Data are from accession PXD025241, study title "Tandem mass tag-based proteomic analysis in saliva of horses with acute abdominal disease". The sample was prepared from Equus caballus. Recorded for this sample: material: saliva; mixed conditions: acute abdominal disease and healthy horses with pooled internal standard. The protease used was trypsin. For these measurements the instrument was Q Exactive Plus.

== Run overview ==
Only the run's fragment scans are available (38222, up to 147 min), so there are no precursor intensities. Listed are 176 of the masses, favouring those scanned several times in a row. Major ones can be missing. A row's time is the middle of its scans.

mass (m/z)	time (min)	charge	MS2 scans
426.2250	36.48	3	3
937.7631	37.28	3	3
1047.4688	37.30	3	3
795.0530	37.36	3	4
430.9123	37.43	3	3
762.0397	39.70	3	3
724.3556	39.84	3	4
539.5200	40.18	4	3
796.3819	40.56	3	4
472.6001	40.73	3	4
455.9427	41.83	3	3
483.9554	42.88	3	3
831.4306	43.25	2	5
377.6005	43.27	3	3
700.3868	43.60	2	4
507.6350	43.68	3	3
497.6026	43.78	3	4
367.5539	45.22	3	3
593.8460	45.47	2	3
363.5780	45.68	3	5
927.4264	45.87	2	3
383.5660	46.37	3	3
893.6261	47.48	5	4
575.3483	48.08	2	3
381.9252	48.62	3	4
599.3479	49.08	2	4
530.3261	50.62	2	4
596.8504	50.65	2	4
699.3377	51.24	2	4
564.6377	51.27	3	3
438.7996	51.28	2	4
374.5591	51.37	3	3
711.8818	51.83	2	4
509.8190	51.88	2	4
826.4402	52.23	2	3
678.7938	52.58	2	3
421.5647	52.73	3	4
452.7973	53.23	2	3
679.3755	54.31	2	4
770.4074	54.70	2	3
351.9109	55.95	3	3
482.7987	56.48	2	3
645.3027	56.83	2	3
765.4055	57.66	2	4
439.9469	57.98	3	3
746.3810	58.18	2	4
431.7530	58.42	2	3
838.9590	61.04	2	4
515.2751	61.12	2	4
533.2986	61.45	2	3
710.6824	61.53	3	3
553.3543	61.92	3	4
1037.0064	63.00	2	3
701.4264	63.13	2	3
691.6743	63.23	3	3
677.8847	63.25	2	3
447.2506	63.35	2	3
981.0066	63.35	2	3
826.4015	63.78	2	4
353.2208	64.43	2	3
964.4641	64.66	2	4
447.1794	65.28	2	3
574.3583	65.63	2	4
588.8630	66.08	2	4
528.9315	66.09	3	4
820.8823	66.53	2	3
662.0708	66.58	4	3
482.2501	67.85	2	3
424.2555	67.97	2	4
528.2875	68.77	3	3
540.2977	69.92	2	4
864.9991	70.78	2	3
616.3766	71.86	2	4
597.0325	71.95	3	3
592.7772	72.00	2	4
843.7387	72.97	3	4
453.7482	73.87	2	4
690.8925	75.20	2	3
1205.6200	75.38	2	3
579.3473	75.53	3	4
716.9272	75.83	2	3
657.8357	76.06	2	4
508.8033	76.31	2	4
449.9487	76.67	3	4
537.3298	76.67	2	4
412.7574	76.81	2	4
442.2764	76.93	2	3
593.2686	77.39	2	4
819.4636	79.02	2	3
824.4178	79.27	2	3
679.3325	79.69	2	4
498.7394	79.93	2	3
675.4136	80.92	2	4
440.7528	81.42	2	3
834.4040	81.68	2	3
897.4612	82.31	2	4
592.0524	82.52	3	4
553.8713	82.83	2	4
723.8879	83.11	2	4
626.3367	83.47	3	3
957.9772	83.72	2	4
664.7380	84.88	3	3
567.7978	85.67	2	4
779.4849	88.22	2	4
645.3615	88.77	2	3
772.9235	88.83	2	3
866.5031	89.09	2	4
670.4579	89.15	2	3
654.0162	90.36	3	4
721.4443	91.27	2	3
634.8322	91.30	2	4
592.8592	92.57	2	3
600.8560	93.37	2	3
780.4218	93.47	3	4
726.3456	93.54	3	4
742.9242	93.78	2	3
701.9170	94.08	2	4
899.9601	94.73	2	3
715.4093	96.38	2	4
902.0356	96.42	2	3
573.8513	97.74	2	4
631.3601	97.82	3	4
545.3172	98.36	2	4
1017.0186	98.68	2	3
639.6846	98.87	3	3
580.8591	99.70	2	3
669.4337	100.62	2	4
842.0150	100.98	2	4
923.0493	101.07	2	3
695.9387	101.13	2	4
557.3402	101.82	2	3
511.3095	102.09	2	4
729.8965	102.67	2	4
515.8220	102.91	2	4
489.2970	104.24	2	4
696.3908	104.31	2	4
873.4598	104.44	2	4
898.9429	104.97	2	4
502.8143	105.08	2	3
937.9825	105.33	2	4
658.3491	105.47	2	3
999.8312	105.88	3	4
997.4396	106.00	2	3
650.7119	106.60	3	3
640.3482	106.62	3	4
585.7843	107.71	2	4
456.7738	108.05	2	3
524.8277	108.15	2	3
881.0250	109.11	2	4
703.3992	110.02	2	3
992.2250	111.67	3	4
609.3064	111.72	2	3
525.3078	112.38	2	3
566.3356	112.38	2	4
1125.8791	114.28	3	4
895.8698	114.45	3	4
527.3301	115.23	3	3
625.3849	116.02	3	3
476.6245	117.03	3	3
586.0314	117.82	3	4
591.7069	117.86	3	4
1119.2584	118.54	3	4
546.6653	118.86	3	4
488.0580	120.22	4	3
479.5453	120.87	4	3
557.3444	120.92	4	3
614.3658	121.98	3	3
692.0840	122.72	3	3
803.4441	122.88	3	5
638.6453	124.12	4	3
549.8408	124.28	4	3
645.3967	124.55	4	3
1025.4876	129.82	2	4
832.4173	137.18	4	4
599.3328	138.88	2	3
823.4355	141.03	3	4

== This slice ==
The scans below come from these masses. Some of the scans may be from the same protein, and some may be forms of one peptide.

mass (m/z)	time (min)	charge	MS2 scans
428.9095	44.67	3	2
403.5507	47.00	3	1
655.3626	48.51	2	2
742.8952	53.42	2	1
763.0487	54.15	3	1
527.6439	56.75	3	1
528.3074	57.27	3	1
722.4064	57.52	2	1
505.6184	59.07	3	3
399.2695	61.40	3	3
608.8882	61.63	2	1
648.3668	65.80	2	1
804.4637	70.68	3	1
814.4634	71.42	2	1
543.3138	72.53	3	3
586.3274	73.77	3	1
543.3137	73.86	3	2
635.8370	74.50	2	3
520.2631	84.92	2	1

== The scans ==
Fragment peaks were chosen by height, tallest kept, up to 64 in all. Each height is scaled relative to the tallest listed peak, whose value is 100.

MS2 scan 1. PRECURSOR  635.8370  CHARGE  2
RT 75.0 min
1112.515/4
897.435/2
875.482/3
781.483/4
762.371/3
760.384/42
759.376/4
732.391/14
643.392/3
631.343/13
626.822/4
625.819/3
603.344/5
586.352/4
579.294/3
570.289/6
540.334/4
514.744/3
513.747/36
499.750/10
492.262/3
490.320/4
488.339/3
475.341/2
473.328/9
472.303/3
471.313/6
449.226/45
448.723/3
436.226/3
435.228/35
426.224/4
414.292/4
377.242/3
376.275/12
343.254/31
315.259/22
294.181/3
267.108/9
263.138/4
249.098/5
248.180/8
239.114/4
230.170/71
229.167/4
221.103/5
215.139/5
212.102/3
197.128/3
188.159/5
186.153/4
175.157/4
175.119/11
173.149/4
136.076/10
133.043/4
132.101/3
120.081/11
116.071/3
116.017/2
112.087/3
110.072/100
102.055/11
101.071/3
Peak assignments:
immonium E 102.055
immonium H 110.072
y_1 132.101
immonium C(cam) 133.043
intact tag 230.170
internal-EH-28 239.114
internal-EH-18 249.098
internal-EH 267.108
a_1 315.259
b_1 343.254
b_2 414.292
b_6^2 449.226
b_3 471.313
b_7^2 513.747
b_8^2 570.289
a_4 603.344
b_4 631.343
a_5 732.391
b_5 760.384
Call: (+229.16)-IAGC(+57.02)EHELL
Estimated probability: 0.99
Next best: nothing close
Source protein: Cysteine-rich secretory protein 3 (CRISP3, O19010)

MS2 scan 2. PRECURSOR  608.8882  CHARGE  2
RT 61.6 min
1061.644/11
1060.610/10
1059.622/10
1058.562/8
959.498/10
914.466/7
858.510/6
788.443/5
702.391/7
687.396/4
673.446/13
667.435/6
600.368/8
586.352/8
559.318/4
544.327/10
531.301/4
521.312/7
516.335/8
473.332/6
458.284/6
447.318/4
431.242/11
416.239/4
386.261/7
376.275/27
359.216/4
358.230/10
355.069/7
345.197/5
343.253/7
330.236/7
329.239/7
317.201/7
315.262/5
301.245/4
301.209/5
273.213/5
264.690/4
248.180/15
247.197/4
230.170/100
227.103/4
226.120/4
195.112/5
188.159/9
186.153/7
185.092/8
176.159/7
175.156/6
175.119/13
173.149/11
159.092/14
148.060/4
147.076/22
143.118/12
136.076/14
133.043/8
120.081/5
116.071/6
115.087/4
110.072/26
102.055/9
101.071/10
Peak assignments:
intact tag 230.170
b_1 317.201
y_1 376.275
b_2 431.242
a_3 516.335
b_3 544.327
precursor-17^2 600.368
y_4 673.446
Call: (+229.16)-SNLPTVK(+229.16)
Estimated probability: 0.25
Next best: nothing close
Source protein: Glutathione S-transferase (A0A9L0SD08), if the peptide is right

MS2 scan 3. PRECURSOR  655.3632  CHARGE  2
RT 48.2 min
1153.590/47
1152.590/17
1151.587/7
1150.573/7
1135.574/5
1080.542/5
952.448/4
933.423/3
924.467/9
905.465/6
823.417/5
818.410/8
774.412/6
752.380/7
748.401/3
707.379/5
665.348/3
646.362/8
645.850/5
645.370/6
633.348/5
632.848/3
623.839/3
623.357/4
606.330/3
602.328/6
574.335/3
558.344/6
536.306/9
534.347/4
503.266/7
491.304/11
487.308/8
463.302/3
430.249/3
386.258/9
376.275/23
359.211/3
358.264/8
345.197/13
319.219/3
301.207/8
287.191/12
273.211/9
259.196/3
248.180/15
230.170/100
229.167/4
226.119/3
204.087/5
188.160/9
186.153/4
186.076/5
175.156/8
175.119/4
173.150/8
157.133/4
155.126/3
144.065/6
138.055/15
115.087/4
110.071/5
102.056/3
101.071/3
Peak assignments:
immonium E 102.056
intact tag 230.170
a_1 259.196
b_1 287.191
a_2 358.264
y_1 376.275
b_2 386.258
b_3 487.308
y_7-18^2 503.266
y_2 536.306
b_4 558.344
b_5 645.370
precursor-18^2 646.362
y_3 665.348
y_4 752.380
b_6 774.412
y_5 823.417
y_6 924.467
Call: (+229.16)-GVTASEC(+57.02)K(+229.16)
Estimated probability: 0.99
Next best: nothing close
Source protein: Trefoil factor 1 (TFF1, F6Q3P2)

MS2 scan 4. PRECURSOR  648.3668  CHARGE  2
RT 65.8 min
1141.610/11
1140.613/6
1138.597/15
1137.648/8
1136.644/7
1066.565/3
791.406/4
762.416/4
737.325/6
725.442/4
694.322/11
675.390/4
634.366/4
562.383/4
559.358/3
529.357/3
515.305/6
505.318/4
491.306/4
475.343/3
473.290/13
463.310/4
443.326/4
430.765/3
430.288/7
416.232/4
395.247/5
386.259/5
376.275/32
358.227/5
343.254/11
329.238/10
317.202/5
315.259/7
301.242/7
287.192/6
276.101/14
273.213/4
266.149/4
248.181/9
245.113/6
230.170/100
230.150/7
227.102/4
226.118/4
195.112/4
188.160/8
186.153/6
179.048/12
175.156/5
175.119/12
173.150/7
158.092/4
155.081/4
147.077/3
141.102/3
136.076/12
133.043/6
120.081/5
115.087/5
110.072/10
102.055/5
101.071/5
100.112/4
Peak assignments:
immonium E 102.055
immonium F 120.081
intact tag 230.170
b_1 287.192
y_1 376.275
b_2 386.259
y_2 505.318
b_3 515.305
y_3 634.366
b_5 791.406
Call: (+229.16)-GVEFEEK(+229.16)
Estimated probability: 0.70
Next best: nothing close
Source protein: Glutathione S-transferase (A0A9L0SD08), if the peptide is right

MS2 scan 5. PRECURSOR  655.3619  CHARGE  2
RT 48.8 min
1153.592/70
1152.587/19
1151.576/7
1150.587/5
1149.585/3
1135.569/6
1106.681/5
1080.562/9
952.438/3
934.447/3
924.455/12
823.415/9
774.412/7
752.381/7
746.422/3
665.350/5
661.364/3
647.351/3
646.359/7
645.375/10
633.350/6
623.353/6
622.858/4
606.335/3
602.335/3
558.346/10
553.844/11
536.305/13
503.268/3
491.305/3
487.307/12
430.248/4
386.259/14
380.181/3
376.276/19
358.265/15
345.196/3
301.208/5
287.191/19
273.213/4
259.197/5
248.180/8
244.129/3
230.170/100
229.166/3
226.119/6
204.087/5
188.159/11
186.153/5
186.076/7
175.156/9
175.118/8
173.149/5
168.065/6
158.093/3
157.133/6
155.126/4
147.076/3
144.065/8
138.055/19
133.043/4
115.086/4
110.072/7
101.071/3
The same precursor as scan 3. The peaks in common include that scan's b_5, b_6, y_1, y_2, y_3, y_4, y_5 and y_6.
Peak assignments:
immonium C(cam) 133.043
intact tag 230.170
a_1 259.197
b_1 287.191
a_2 358.265
y_1 376.276
b_2 386.259
b_3 487.307
y_7-18^2 503.268
y_2 536.305
b_4 558.346
b_5 645.375
precursor-18^2 646.359
y_3 665.350
a_6 746.422
y_4 752.381
b_6 774.412
y_5 823.415
y_6 924.455
b_7 934.447
Call: (+229.16)-GVTASEC(+57.02)K(+229.16)
Estimated probability: 0.99
Next best: nothing close
Source protein: Trefoil factor 1 (TFF1, F6Q3P2)

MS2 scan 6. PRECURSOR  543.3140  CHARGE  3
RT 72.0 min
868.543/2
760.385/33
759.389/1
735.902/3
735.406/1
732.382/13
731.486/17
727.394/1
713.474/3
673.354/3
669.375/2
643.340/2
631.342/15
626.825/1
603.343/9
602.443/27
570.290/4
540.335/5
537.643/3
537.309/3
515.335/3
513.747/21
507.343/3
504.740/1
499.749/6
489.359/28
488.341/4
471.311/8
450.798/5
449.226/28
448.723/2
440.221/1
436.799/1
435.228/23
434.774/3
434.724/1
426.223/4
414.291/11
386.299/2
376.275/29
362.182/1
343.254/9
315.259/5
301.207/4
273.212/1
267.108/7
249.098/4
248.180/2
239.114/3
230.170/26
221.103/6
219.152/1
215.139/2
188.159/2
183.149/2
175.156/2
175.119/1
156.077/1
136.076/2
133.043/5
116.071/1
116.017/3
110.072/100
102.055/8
Relative to scan 1, the neutral mass is about 357.26 Da heavier. The peaks in common include that scan's b_1, b_2, b_3, b_4, b_5, b_6^2, b_7^2 and b_8^2. Shifted by that mass: scan 1's y_1 to 489.359 (y_2 here).
Peak assignments:
immonium E 102.055
immonium H 110.072
immonium C(cam) 133.043
intact tag 230.170
internal-EH-28 239.114
internal-EH-18 249.098
internal-EH 267.108
a_1 315.259
b_1 343.254
y_1 376.275
a_2 386.299
b_2 414.291
y_5^2 434.774
b_6-18^2 440.221
b_6^2 449.226
b_3 471.311
y_2 489.359
b_7-18^2 504.740
b_7^2 513.747
precursor-18^3 537.309
precursor-18^3 13C 537.643
b_8^2 570.290
y_3 602.443
a_4 603.343
b_9^2 626.825
b_4 631.342
y_9^2 643.340
y_4-18 713.474
y_4 731.486
b_5 760.385
y_5 868.543
Call: (+229.16)-IAGC(+57.02)EHELLK(+229.16)
Estimated probability: 0.99
Next best: nothing close
Source protein: Cysteine-rich secretory protein 3 (CRISP3, O19010)

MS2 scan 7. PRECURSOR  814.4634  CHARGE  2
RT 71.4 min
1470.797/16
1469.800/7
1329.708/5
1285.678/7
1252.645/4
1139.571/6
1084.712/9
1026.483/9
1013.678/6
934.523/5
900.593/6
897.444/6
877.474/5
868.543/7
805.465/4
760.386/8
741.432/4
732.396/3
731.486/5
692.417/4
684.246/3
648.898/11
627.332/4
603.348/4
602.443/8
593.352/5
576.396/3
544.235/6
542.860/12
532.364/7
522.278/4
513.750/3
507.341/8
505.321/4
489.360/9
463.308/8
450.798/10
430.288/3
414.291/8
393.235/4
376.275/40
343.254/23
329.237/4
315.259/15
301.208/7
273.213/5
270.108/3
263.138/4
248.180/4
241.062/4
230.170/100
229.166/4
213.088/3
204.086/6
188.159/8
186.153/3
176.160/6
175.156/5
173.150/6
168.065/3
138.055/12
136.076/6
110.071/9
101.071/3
Same neutral mass as scan 6, in a different charge state. Recurring here: scan 6's b_2, b_5, b_7^2, y_1, y_2, y_3, y_4 and y_5.
Peak assignments:
immonium H 110.071
intact tag 230.170
a_1 315.259
b_1 343.254
y_1 376.275
b_2 414.291
y_2 489.360
b_7^2 513.750
y_3 602.443
y_4 731.486
b_5 760.386
precursor-18^2 805.465
y_5 868.543
b_6 897.444
b_7 1026.483
b_8 1139.571
b_9 1252.645
y_9 1285.678
Call: (+229.16)-IAGC(+57.02)EHELLK(+229.16)
Estimated probability: 0.99
Next best: nothing close
Source protein: Cysteine-rich secretory protein 3 (CRISP3, O19010)

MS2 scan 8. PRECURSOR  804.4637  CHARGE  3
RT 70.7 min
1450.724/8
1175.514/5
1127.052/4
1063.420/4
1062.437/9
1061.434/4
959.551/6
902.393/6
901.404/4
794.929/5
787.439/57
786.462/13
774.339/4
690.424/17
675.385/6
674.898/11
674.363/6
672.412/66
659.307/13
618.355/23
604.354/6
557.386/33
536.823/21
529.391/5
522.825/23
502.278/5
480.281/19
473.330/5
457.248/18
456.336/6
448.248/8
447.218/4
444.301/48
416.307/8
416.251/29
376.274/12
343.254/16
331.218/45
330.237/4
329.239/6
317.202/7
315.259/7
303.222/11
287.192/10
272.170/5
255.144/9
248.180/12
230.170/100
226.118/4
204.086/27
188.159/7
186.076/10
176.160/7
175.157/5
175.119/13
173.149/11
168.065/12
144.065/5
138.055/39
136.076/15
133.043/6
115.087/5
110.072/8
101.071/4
Peak assignments:
immonium Q 101.071
immonium H 110.072
intact tag 230.170
a_1 315.259
b_1 343.254
y_1 376.274
a_2 416.307
b_2 444.301
y_2 473.330
a_3 529.391
b_3 557.386
y_5 787.439
Call: (+229.16)-LTLASHQK(+229.16)M(+15.99)HENAPK(+229.16) picked at isotope +3
Estimated probability: 0.30
Next best: nothing close
Source protein: Protein S100-A9 (LOC100061663, A0A3Q2H830), if the peptide is right

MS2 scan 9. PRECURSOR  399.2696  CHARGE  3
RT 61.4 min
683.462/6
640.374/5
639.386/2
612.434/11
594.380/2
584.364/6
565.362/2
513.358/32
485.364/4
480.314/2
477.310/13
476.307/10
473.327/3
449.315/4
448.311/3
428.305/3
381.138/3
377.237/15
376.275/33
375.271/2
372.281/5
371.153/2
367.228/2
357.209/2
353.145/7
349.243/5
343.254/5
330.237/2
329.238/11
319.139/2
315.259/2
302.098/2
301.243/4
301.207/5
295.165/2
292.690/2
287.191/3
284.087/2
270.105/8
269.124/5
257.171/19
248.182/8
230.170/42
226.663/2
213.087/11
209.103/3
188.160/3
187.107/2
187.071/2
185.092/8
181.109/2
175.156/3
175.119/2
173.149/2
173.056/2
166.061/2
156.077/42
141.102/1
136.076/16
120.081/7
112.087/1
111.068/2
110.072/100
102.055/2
Peak assignments:
immonium H 110.072
internal-AH-28 181.109
internal-AH 209.103
intact tag 230.170
y_2^2 257.171
y_3^2 292.690
a_1 301.243
b_1 329.238
a_2 372.281
y_1 376.275
a_3 485.364
b_3 513.358
y_3 584.364
b_4 612.434
b_5 683.462
Call: (+229.16)-VALVAHK(+229.16)
Estimated probability: 0.90
Next best: nothing close
Source protein: EF-hand domain-containing protein (A0A3Q2I6I4)

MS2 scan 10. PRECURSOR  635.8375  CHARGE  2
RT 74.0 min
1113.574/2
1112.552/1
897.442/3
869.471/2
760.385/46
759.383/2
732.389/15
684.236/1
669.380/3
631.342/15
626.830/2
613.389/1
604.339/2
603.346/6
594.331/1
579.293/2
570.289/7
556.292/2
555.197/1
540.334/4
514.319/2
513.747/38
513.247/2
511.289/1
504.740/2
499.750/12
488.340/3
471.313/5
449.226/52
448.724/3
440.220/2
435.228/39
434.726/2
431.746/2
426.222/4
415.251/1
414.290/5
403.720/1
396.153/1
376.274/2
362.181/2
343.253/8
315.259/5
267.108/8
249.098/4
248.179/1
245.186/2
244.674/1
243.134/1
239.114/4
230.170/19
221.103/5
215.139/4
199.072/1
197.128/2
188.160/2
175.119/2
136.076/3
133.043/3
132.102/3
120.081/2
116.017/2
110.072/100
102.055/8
Same precursor as scan 1. Recurring here: scan 1's b_2, b_3, b_4, b_5, b_6^2, b_7^2, b_8^2 and y_1.
Peak assignments:
immonium E 102.055
immonium H 110.072
y_1 132.102
immonium C(cam) 133.043
internal-EL-28 215.139
intact tag 230.170
internal-EH-28 239.114
internal-EL 243.134
y_2 245.186
internal-EH-18 249.098
internal-EH 267.108
a_1 315.259
b_1 343.253
internal-EHE 396.153
b_2 414.290
b_6-18^2 440.220
b_6^2 449.226
b_3 471.313
b_7-18^2 504.740
y_4 511.289
b_7^2 513.747
b_8^2 570.289
a_4 603.346
precursor-18^2 626.830
b_4 631.342
a_5 732.389
b_5 760.385
b_6 897.442
Call: (+229.16)-IAGC(+57.02)EHELL
Estimated probability: 0.99
Next best: nothing close
Source protein: Cysteine-rich secretory protein 3 (CRISP3, O19010)

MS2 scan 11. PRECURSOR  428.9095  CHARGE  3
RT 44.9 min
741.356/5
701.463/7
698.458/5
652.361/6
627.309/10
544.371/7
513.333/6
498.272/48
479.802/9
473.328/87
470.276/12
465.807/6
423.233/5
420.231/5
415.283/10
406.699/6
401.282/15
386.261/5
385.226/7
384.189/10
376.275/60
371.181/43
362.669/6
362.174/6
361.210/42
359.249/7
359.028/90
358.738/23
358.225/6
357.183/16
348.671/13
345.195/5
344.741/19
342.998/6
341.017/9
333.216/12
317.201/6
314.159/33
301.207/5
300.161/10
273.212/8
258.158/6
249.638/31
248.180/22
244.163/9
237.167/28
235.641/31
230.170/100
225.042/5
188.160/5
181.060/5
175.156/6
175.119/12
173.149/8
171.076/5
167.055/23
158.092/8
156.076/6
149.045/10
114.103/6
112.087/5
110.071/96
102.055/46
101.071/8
Peak assignments:
immonium E 102.055
immonium H 110.071
intact tag 230.170
y_2^2 237.167
b_2^2 249.638
b_3^2 314.159
a_1 333.216
y_1-17 359.249
b_1 361.210
b_4-18^2 362.174
b_4-17^2 362.669
b_4^2 371.181
y_1 376.275
y_5-18^2 385.226
b_5^2 406.699
precursor-17^3 423.233
a_2 470.276
y_2 473.328
b_2 498.272
b_3 627.309
b_4 741.356
Call: (+229.16)-MHENAPK(+229.16)
Estimated probability: 0.95
Next best: nothing close
Source protein: Protein S100-A9 (LOC100061663, A0A3Q2H830)

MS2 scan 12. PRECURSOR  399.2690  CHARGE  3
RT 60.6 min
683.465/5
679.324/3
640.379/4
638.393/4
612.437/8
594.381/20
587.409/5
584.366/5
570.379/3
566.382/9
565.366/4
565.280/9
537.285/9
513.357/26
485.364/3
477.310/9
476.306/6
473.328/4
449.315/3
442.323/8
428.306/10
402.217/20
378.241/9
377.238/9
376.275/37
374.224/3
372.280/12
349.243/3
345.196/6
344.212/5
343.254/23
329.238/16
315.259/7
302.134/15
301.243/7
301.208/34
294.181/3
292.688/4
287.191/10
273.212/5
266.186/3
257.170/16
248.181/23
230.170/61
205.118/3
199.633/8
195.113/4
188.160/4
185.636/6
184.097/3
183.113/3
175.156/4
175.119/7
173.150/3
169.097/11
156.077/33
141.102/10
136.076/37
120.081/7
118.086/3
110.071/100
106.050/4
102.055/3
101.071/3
The same precursor as scan 9. Shared peaks include that scan's b_1, b_3, b_5, y_1, y_2^2, y_3 and y_3^2.
Peak assignments:
immonium H 110.071
intact tag 230.170
y_2^2 257.170
y_3^2 292.688
a_1 301.243
b_1 329.238
a_2 372.280
y_1 376.275
a_3 485.364
b_3 513.357
y_3 584.366
b_5 683.465
Call: (+229.16)-VALVAHK(+229.16)
Estimated probability: 0.95
Next best: nothing close
Source protein: EF-hand domain-containing protein (A0A3Q2I6I4)

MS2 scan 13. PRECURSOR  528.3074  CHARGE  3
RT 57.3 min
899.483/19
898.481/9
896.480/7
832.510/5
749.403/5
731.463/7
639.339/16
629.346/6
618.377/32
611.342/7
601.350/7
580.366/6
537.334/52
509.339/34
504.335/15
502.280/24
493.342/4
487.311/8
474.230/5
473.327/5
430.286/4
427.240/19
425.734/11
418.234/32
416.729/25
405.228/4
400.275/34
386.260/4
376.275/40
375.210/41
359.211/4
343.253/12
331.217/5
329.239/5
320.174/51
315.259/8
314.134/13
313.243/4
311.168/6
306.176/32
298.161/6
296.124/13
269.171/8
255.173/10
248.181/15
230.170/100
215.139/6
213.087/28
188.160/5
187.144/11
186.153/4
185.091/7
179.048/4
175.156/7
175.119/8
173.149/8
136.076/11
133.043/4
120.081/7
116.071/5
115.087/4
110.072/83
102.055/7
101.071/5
Peak assignments:
immonium Q 101.071
immonium H 110.072
internal-PD-28 185.091
internal-TL-28 187.144
internal-PD 213.087
internal-TL 215.139
intact tag 230.170
b_3^2 269.171
internal-PDT-18 296.124
internal-PDT 314.134
a_1 315.259
b_1 343.253
b_5^2 375.210
y_1 376.275
b_2 400.275
b_6-18^2 416.729
b_6^2 425.734
y_2-17 487.311
y_2 504.335
a_3 509.339
b_3 537.334
y_3-17 601.350
y_3 618.377
y_4 731.463
y_5 832.510
Call: (+229.16)-LGHPDTLNQK(+229.16) picked at isotope +2
Estimated probability: 0.90
Next best: nothing close
Source protein: Protein S100-A9 (LOC100061663, A0A3Q2H830)

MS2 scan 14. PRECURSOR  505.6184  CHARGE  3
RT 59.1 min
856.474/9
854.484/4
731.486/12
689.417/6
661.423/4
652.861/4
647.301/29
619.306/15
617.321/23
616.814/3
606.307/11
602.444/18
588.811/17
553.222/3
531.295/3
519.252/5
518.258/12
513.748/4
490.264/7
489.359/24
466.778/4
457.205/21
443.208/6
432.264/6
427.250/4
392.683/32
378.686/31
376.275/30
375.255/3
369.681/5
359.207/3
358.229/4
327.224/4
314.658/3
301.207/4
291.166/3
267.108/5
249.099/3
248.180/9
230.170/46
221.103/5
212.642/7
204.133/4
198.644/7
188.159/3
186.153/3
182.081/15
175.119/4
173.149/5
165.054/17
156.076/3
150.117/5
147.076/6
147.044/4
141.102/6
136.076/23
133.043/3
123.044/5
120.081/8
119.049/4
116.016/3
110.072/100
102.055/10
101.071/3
Compared with scan 7, the neutral mass is about 113.08 Da lighter. Recurring here: that scan's y_1, y_2, y_3 and y_4. Moved by the same mass, divided by the ion's charge: scan 7's b_2 to 301.207 (b_1 here), b_5 to 647.301 (b_4 here), b_7^2 to 457.205 (b_6^2 here).
Peak assignments:
immonium E 102.055
immonium H 110.072
immonium C(cam) 133.043
intact tag 230.170
internal-EH-18 249.099
internal-EH 267.108
b_1 301.207
b_2 358.229
y_1 376.275
b_5^2 392.683
b_6^2 457.205
y_2 489.359
a_3 490.264
b_7^2 513.748
b_3 518.258
y_3 602.444
a_4 619.306
b_4 647.301
y_4 731.486
Call: (+229.16)-AGC(+57.02)EHELLK(+229.16)
Estimated probability: 0.99
Next best: nothing close
Source protein: Cysteine-rich secretory protein 3 (CRISP3, O19010)

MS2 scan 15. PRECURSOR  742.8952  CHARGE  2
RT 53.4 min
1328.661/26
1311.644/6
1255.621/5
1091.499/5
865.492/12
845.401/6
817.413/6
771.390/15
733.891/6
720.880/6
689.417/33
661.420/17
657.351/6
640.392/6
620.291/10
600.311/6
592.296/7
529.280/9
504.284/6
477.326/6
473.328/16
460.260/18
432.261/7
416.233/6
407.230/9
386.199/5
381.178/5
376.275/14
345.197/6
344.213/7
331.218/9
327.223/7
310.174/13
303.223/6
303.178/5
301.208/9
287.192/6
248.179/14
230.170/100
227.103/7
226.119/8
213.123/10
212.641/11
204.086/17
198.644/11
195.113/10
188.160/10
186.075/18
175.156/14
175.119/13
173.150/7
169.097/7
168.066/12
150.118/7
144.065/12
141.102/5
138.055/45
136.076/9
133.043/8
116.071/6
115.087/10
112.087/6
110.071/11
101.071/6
Peak assignments:
immonium Q 101.071
immonium C(cam) 133.043
immonium Y 136.076
intact tag 230.170
a_1 303.223
b_1 331.218
y_1 376.275
a_2 432.261
b_2 460.260
y_2 477.326
a_3 592.296
b_3 620.291
y_3 640.392
precursor-18^2 733.891
b_5 845.401
y_5 865.492
b_7-18 1091.499
Call: (+229.16)-TEC(+57.02)PQYTK(+229.16)
Estimated probability: 0.70
Next best: nothing close
Source protein: EF-hand domain-containing protein (A0A3Q2I6I4), if the peptide is right

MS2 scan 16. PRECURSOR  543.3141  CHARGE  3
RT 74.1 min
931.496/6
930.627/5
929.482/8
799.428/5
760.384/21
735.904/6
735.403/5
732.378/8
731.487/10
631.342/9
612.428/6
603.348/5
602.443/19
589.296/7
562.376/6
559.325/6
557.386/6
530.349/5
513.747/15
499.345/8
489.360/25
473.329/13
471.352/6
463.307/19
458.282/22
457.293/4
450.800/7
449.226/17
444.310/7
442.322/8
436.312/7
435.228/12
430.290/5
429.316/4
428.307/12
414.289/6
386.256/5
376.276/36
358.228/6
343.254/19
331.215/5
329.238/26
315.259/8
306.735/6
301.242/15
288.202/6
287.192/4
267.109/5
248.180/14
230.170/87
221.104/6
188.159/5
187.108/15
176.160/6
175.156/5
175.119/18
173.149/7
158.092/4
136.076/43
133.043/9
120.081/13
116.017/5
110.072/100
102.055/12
The same precursor as scan 6, but 2 min later. Recurring here: that scan's b_4, b_5, b_6^2, b_7^2, y_1, y_2, y_3 and y_4.
Peak assignments:
immonium E 102.055
immonium H 110.072
immonium C(cam) 133.043
intact tag 230.170
a_1 315.259
b_1 343.254
y_1 376.276
b_2 414.289
b_6^2 449.226
y_2-18 471.352
y_2 489.360
b_7^2 513.747
y_3 602.443
a_4 603.348
b_4 631.342
y_4 731.487
b_5 760.384
Call: (+229.16)-IAGC(+57.02)EHELLK(+229.16)
Estimated probability: 0.99
Next best: nothing close
Source protein: Cysteine-rich secretory protein 3 (CRISP3, O19010)

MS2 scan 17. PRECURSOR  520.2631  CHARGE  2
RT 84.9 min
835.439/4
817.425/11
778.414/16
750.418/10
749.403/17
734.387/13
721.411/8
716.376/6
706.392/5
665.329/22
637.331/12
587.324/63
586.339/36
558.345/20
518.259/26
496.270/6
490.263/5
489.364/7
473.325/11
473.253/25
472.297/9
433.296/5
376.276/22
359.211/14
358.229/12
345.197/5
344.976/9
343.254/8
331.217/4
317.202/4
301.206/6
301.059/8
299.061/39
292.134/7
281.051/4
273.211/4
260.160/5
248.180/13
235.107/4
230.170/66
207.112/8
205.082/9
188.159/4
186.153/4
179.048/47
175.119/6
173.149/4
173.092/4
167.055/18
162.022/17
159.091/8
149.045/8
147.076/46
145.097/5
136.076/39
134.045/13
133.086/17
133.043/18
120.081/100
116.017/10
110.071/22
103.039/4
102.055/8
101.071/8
Peak assignments:
immonium E 102.055
immonium F 120.081
y_1 134.045
y_2 205.082
intact tag 230.170
a_1 331.217
b_1 359.211
b_2 472.297
b_3 587.324
a_4 706.392
b_4-18 716.376
b_4 734.387
b_5-18 817.425
b_5 835.439
Call: (+229.16)-ELDFTAD
Estimated probability: 0.99
Next best: nothing close
Source protein: EF-hand domain-containing protein (A0A3Q2I6I4)

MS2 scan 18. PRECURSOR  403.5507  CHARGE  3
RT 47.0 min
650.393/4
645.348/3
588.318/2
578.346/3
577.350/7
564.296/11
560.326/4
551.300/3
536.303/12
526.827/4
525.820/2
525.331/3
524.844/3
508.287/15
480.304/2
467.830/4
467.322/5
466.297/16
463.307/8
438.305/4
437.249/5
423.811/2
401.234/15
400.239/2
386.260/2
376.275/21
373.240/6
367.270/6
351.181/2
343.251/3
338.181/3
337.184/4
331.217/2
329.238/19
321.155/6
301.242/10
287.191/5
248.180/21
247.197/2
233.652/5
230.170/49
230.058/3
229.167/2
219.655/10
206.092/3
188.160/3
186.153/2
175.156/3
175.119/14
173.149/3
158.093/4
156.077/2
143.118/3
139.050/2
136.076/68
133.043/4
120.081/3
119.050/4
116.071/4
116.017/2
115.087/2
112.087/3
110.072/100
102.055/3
Peak assignments:
immonium H 110.072
immonium R-17 112.087
immonium Y 136.076
y_1-17 158.093
y_1 175.119
intact tag 230.170
b_1 287.191
y_2-17 321.155
y_2 338.181
b_4^2 351.181
a_2 373.240
b_2 401.234
y_3 437.249
y_4 508.287
a_3 536.303
b_3 564.296
y_5 645.348
Call: (+229.16)-GNYHAVYR
Estimated probability: 0.99
Next best: nothing close
Source protein: EF-hand domain-containing protein (A0A3Q2I6I4)

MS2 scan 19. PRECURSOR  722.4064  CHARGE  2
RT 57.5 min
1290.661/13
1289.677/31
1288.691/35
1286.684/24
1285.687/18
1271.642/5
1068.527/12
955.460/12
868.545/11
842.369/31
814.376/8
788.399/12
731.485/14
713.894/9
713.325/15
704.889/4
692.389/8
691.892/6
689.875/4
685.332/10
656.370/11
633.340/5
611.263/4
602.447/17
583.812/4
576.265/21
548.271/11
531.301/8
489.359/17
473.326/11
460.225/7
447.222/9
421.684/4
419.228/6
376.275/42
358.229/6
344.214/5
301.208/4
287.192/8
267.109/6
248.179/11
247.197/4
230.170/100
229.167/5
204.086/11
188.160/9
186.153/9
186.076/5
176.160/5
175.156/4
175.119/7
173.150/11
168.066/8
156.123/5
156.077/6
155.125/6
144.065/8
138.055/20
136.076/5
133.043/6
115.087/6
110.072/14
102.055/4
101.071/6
Relative to scan 14, the neutral mass is about 71.04 Da lighter. Recurring here: that scan's y_1, y_2, y_3 and y_4. Moved by the same mass, divided by the ion's charge: scan 14's b_2 to 287.192 (b_1 here), b_3 to 447.222 (b_2 here), b_4 to 576.265 (b_3 here), b_6^2 to 421.684 (b_5^2 here).
Peak assignments:
immonium E 102.055
immonium H 110.072
immonium C(cam) 133.043
intact tag 230.170
b_1 287.192
y_1 376.275
a_2 419.228
b_5^2 421.684
b_2 447.222
y_2 489.359
a_3 548.271
b_3 576.265
y_3 602.447
a_4 685.332
b_4 713.325
precursor-17^2 713.894
y_4 731.485
a_5 814.376
b_5 842.369
y_5 868.545
b_6 955.460
b_7 1068.527
Call: (+229.16)-GC(+57.02)EHELLK(+229.16)
Estimated probability: 0.99
Next best: nothing close
Source protein: Cysteine-rich secretory protein 3 (CRISP3, O19010)

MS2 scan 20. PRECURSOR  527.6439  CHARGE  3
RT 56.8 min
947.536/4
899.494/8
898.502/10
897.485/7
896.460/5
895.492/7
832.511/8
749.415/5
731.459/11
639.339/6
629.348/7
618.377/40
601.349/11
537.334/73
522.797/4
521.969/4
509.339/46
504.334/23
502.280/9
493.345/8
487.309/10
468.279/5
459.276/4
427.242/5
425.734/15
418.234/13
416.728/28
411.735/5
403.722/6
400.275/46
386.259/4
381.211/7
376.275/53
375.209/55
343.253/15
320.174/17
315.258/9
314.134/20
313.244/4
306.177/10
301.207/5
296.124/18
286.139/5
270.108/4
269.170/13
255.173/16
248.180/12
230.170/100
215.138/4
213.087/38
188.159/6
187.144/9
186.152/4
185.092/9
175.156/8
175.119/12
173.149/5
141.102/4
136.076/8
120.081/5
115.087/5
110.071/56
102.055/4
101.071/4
Peak assignments:
immonium Q 101.071
immonium H 110.071
internal-PD-28 185.092
internal-TL-28 187.144
internal-PD 213.087
internal-TL 215.138
intact tag 230.170
b_3^2 269.170
internal-PDT-18 296.124
internal-PDT 314.134
a_1 315.258
b_1 343.253
b_5^2 375.209
y_1 376.275
b_2 400.275
b_6-18^2 416.728
b_6^2 425.734
y_2-17 487.309
y_2 504.334
a_3 509.339
precursor-17^3 521.969
y_7^2 522.797
b_3 537.334
y_3-17 601.349
y_3 618.377
y_4 731.459
b_5 749.415
y_5 832.511
y_6 947.536
Call: (+229.16)-LGHPDTLNQK(+229.16)
Estimated probability: 0.99
Next best: nothing close
Source protein: Protein S100-A9 (LOC100061663, A0A3Q2H830)

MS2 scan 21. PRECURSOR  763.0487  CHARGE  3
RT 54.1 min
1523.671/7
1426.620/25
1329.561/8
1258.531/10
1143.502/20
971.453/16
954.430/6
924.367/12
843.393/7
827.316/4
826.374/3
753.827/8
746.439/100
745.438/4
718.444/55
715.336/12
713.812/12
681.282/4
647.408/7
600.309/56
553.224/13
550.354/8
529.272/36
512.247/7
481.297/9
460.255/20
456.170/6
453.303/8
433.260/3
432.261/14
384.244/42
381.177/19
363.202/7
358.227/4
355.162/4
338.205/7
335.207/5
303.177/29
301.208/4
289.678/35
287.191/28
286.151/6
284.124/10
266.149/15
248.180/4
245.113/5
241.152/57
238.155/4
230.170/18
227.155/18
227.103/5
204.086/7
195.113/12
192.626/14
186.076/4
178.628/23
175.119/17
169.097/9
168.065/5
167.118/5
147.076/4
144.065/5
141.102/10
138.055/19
Peak assignments: -
Call: no confident match

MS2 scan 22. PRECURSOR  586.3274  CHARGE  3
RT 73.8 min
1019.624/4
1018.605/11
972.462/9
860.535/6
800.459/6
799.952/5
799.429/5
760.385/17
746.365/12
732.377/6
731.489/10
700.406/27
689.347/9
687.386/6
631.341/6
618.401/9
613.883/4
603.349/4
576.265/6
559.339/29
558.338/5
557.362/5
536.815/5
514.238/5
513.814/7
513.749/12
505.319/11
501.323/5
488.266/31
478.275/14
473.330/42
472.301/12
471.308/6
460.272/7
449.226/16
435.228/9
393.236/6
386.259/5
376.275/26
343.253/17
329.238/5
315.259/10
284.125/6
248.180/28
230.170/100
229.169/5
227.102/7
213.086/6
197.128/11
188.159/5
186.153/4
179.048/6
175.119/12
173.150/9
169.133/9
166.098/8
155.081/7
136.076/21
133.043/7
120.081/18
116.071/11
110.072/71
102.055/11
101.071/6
Against scan 16, the neutral mass is about 129.04 Da heavier. Shared peaks include scan 16's b_1, b_4, b_5, b_6^2 and b_7^2. Moved by the same mass: scan 16's y_1 to 505.319 (y_2 here), y_2 to 618.401 (y_3 here), y_3 to 731.489 (y_4 here), y_4 to 860.535 (y_5 here).
Peak assignments:
immonium E 102.055
immonium H 110.072
immonium C(cam) 133.043
intact tag 230.170
a_1 315.259
b_1 343.253
b_6^2 449.226
b_3 471.308
y_2 505.319
b_7^2 513.749
a_4 603.349
y_3 618.401
b_4 631.341
y_4 731.489
b_5 760.385
y_5 860.535
Call: (+229.16)-IAGC(+57.02)EHELLK(+229.16)E
Estimated probability: 0.99
Next best: nothing close
Source protein: Cysteine-rich secretory protein 3 (CRISP3, O19010)

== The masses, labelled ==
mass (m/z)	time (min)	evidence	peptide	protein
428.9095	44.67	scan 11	(+229.16)-MHENAPK(+229.16)	Protein S100-A9 (A0A3Q2H830)
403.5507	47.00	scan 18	(+229.16)-GNYHAVYR	EF-hand domain-containing protein (A0A3Q2I6I4)
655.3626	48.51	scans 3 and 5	(+229.16)-GVTASEC(+57.02)K(+229.16)	TFF1
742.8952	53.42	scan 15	(+229.16)-TEC(+57.02)PQYTK(+229.16) (uncertain)	EF-hand domain-containing protein (A0A3Q2I6I4), if the peptide is right
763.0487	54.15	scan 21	not assigned	-
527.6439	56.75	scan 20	(+229.16)-LGHPDTLNQK(+229.16)	Protein S100-A9 (A0A3Q2H830)
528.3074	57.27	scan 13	(+229.16)-LGHPDTLNQK(+229.16) picked at isotope +2	Protein S100-A9 (A0A3Q2H830)
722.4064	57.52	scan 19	(+229.16)-GC(+57.02)EHELLK(+229.16)	CRISP3
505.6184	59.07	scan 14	(+229.16)-AGC(+57.02)EHELLK(+229.16)	CRISP3
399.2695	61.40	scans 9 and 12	(+229.16)-VALVAHK(+229.16)	EF-hand domain-containing protein (A0A3Q2I6I4)
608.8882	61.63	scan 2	(+229.16)-SNLPTVK(+229.16) (only a guess)	Glutathione S-transferase (A0A9L0SD08), if the peptide is right
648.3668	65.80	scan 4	(+229.16)-GVEFEEK(+229.16) (uncertain)	Glutathione S-transferase (A0A9L0SD08), if the peptide is right
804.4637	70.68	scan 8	(+229.16)-LTLASHQK(+229.16)M(+15.99)HENAPK(+229.16) picked at isotope +3 (only a guess)	Protein S100-A9 (A0A3Q2H830), if the peptide is right
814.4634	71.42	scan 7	(+229.16)-IAGC(+57.02)EHELLK(+229.16)	CRISP3
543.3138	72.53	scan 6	(+229.16)-IAGC(+57.02)EHELLK(+229.16)	CRISP3
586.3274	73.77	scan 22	(+229.16)-IAGC(+57.02)EHELLK(+229.16)E	CRISP3
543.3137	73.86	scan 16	(+229.16)-IAGC(+57.02)EHELLK(+229.16)	CRISP3
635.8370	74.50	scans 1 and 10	(+229.16)-IAGC(+57.02)EHELL	CRISP3
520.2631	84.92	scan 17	(+229.16)-ELDFTAD	EF-hand domain-containing protein (A0A3Q2I6I4)

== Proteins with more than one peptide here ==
- Scans 1, 6, 7, 10, 14, 16, 19 and 22: 5 peptides of Cysteine-rich secretory protein 3 (CRISP3, O19010). These scans cover residues 222-232 of its 245 residues.
- Scans 9, 12, 17 and 18: 3 peptides of EF-hand domain-containing protein (A0A3Q2I6I4). These scans cover residues 165-172, 198-204 and 219-225 of its 230 residues. Scan 15 may belong here too.
- Scans 11, 13 and 20: 2 peptides of Protein S100-A9 (LOC100061663, A0A3Q2H830). These scans cover residues 25-34 and 93-99 of its 162 residues. Scan 8 may belong here too.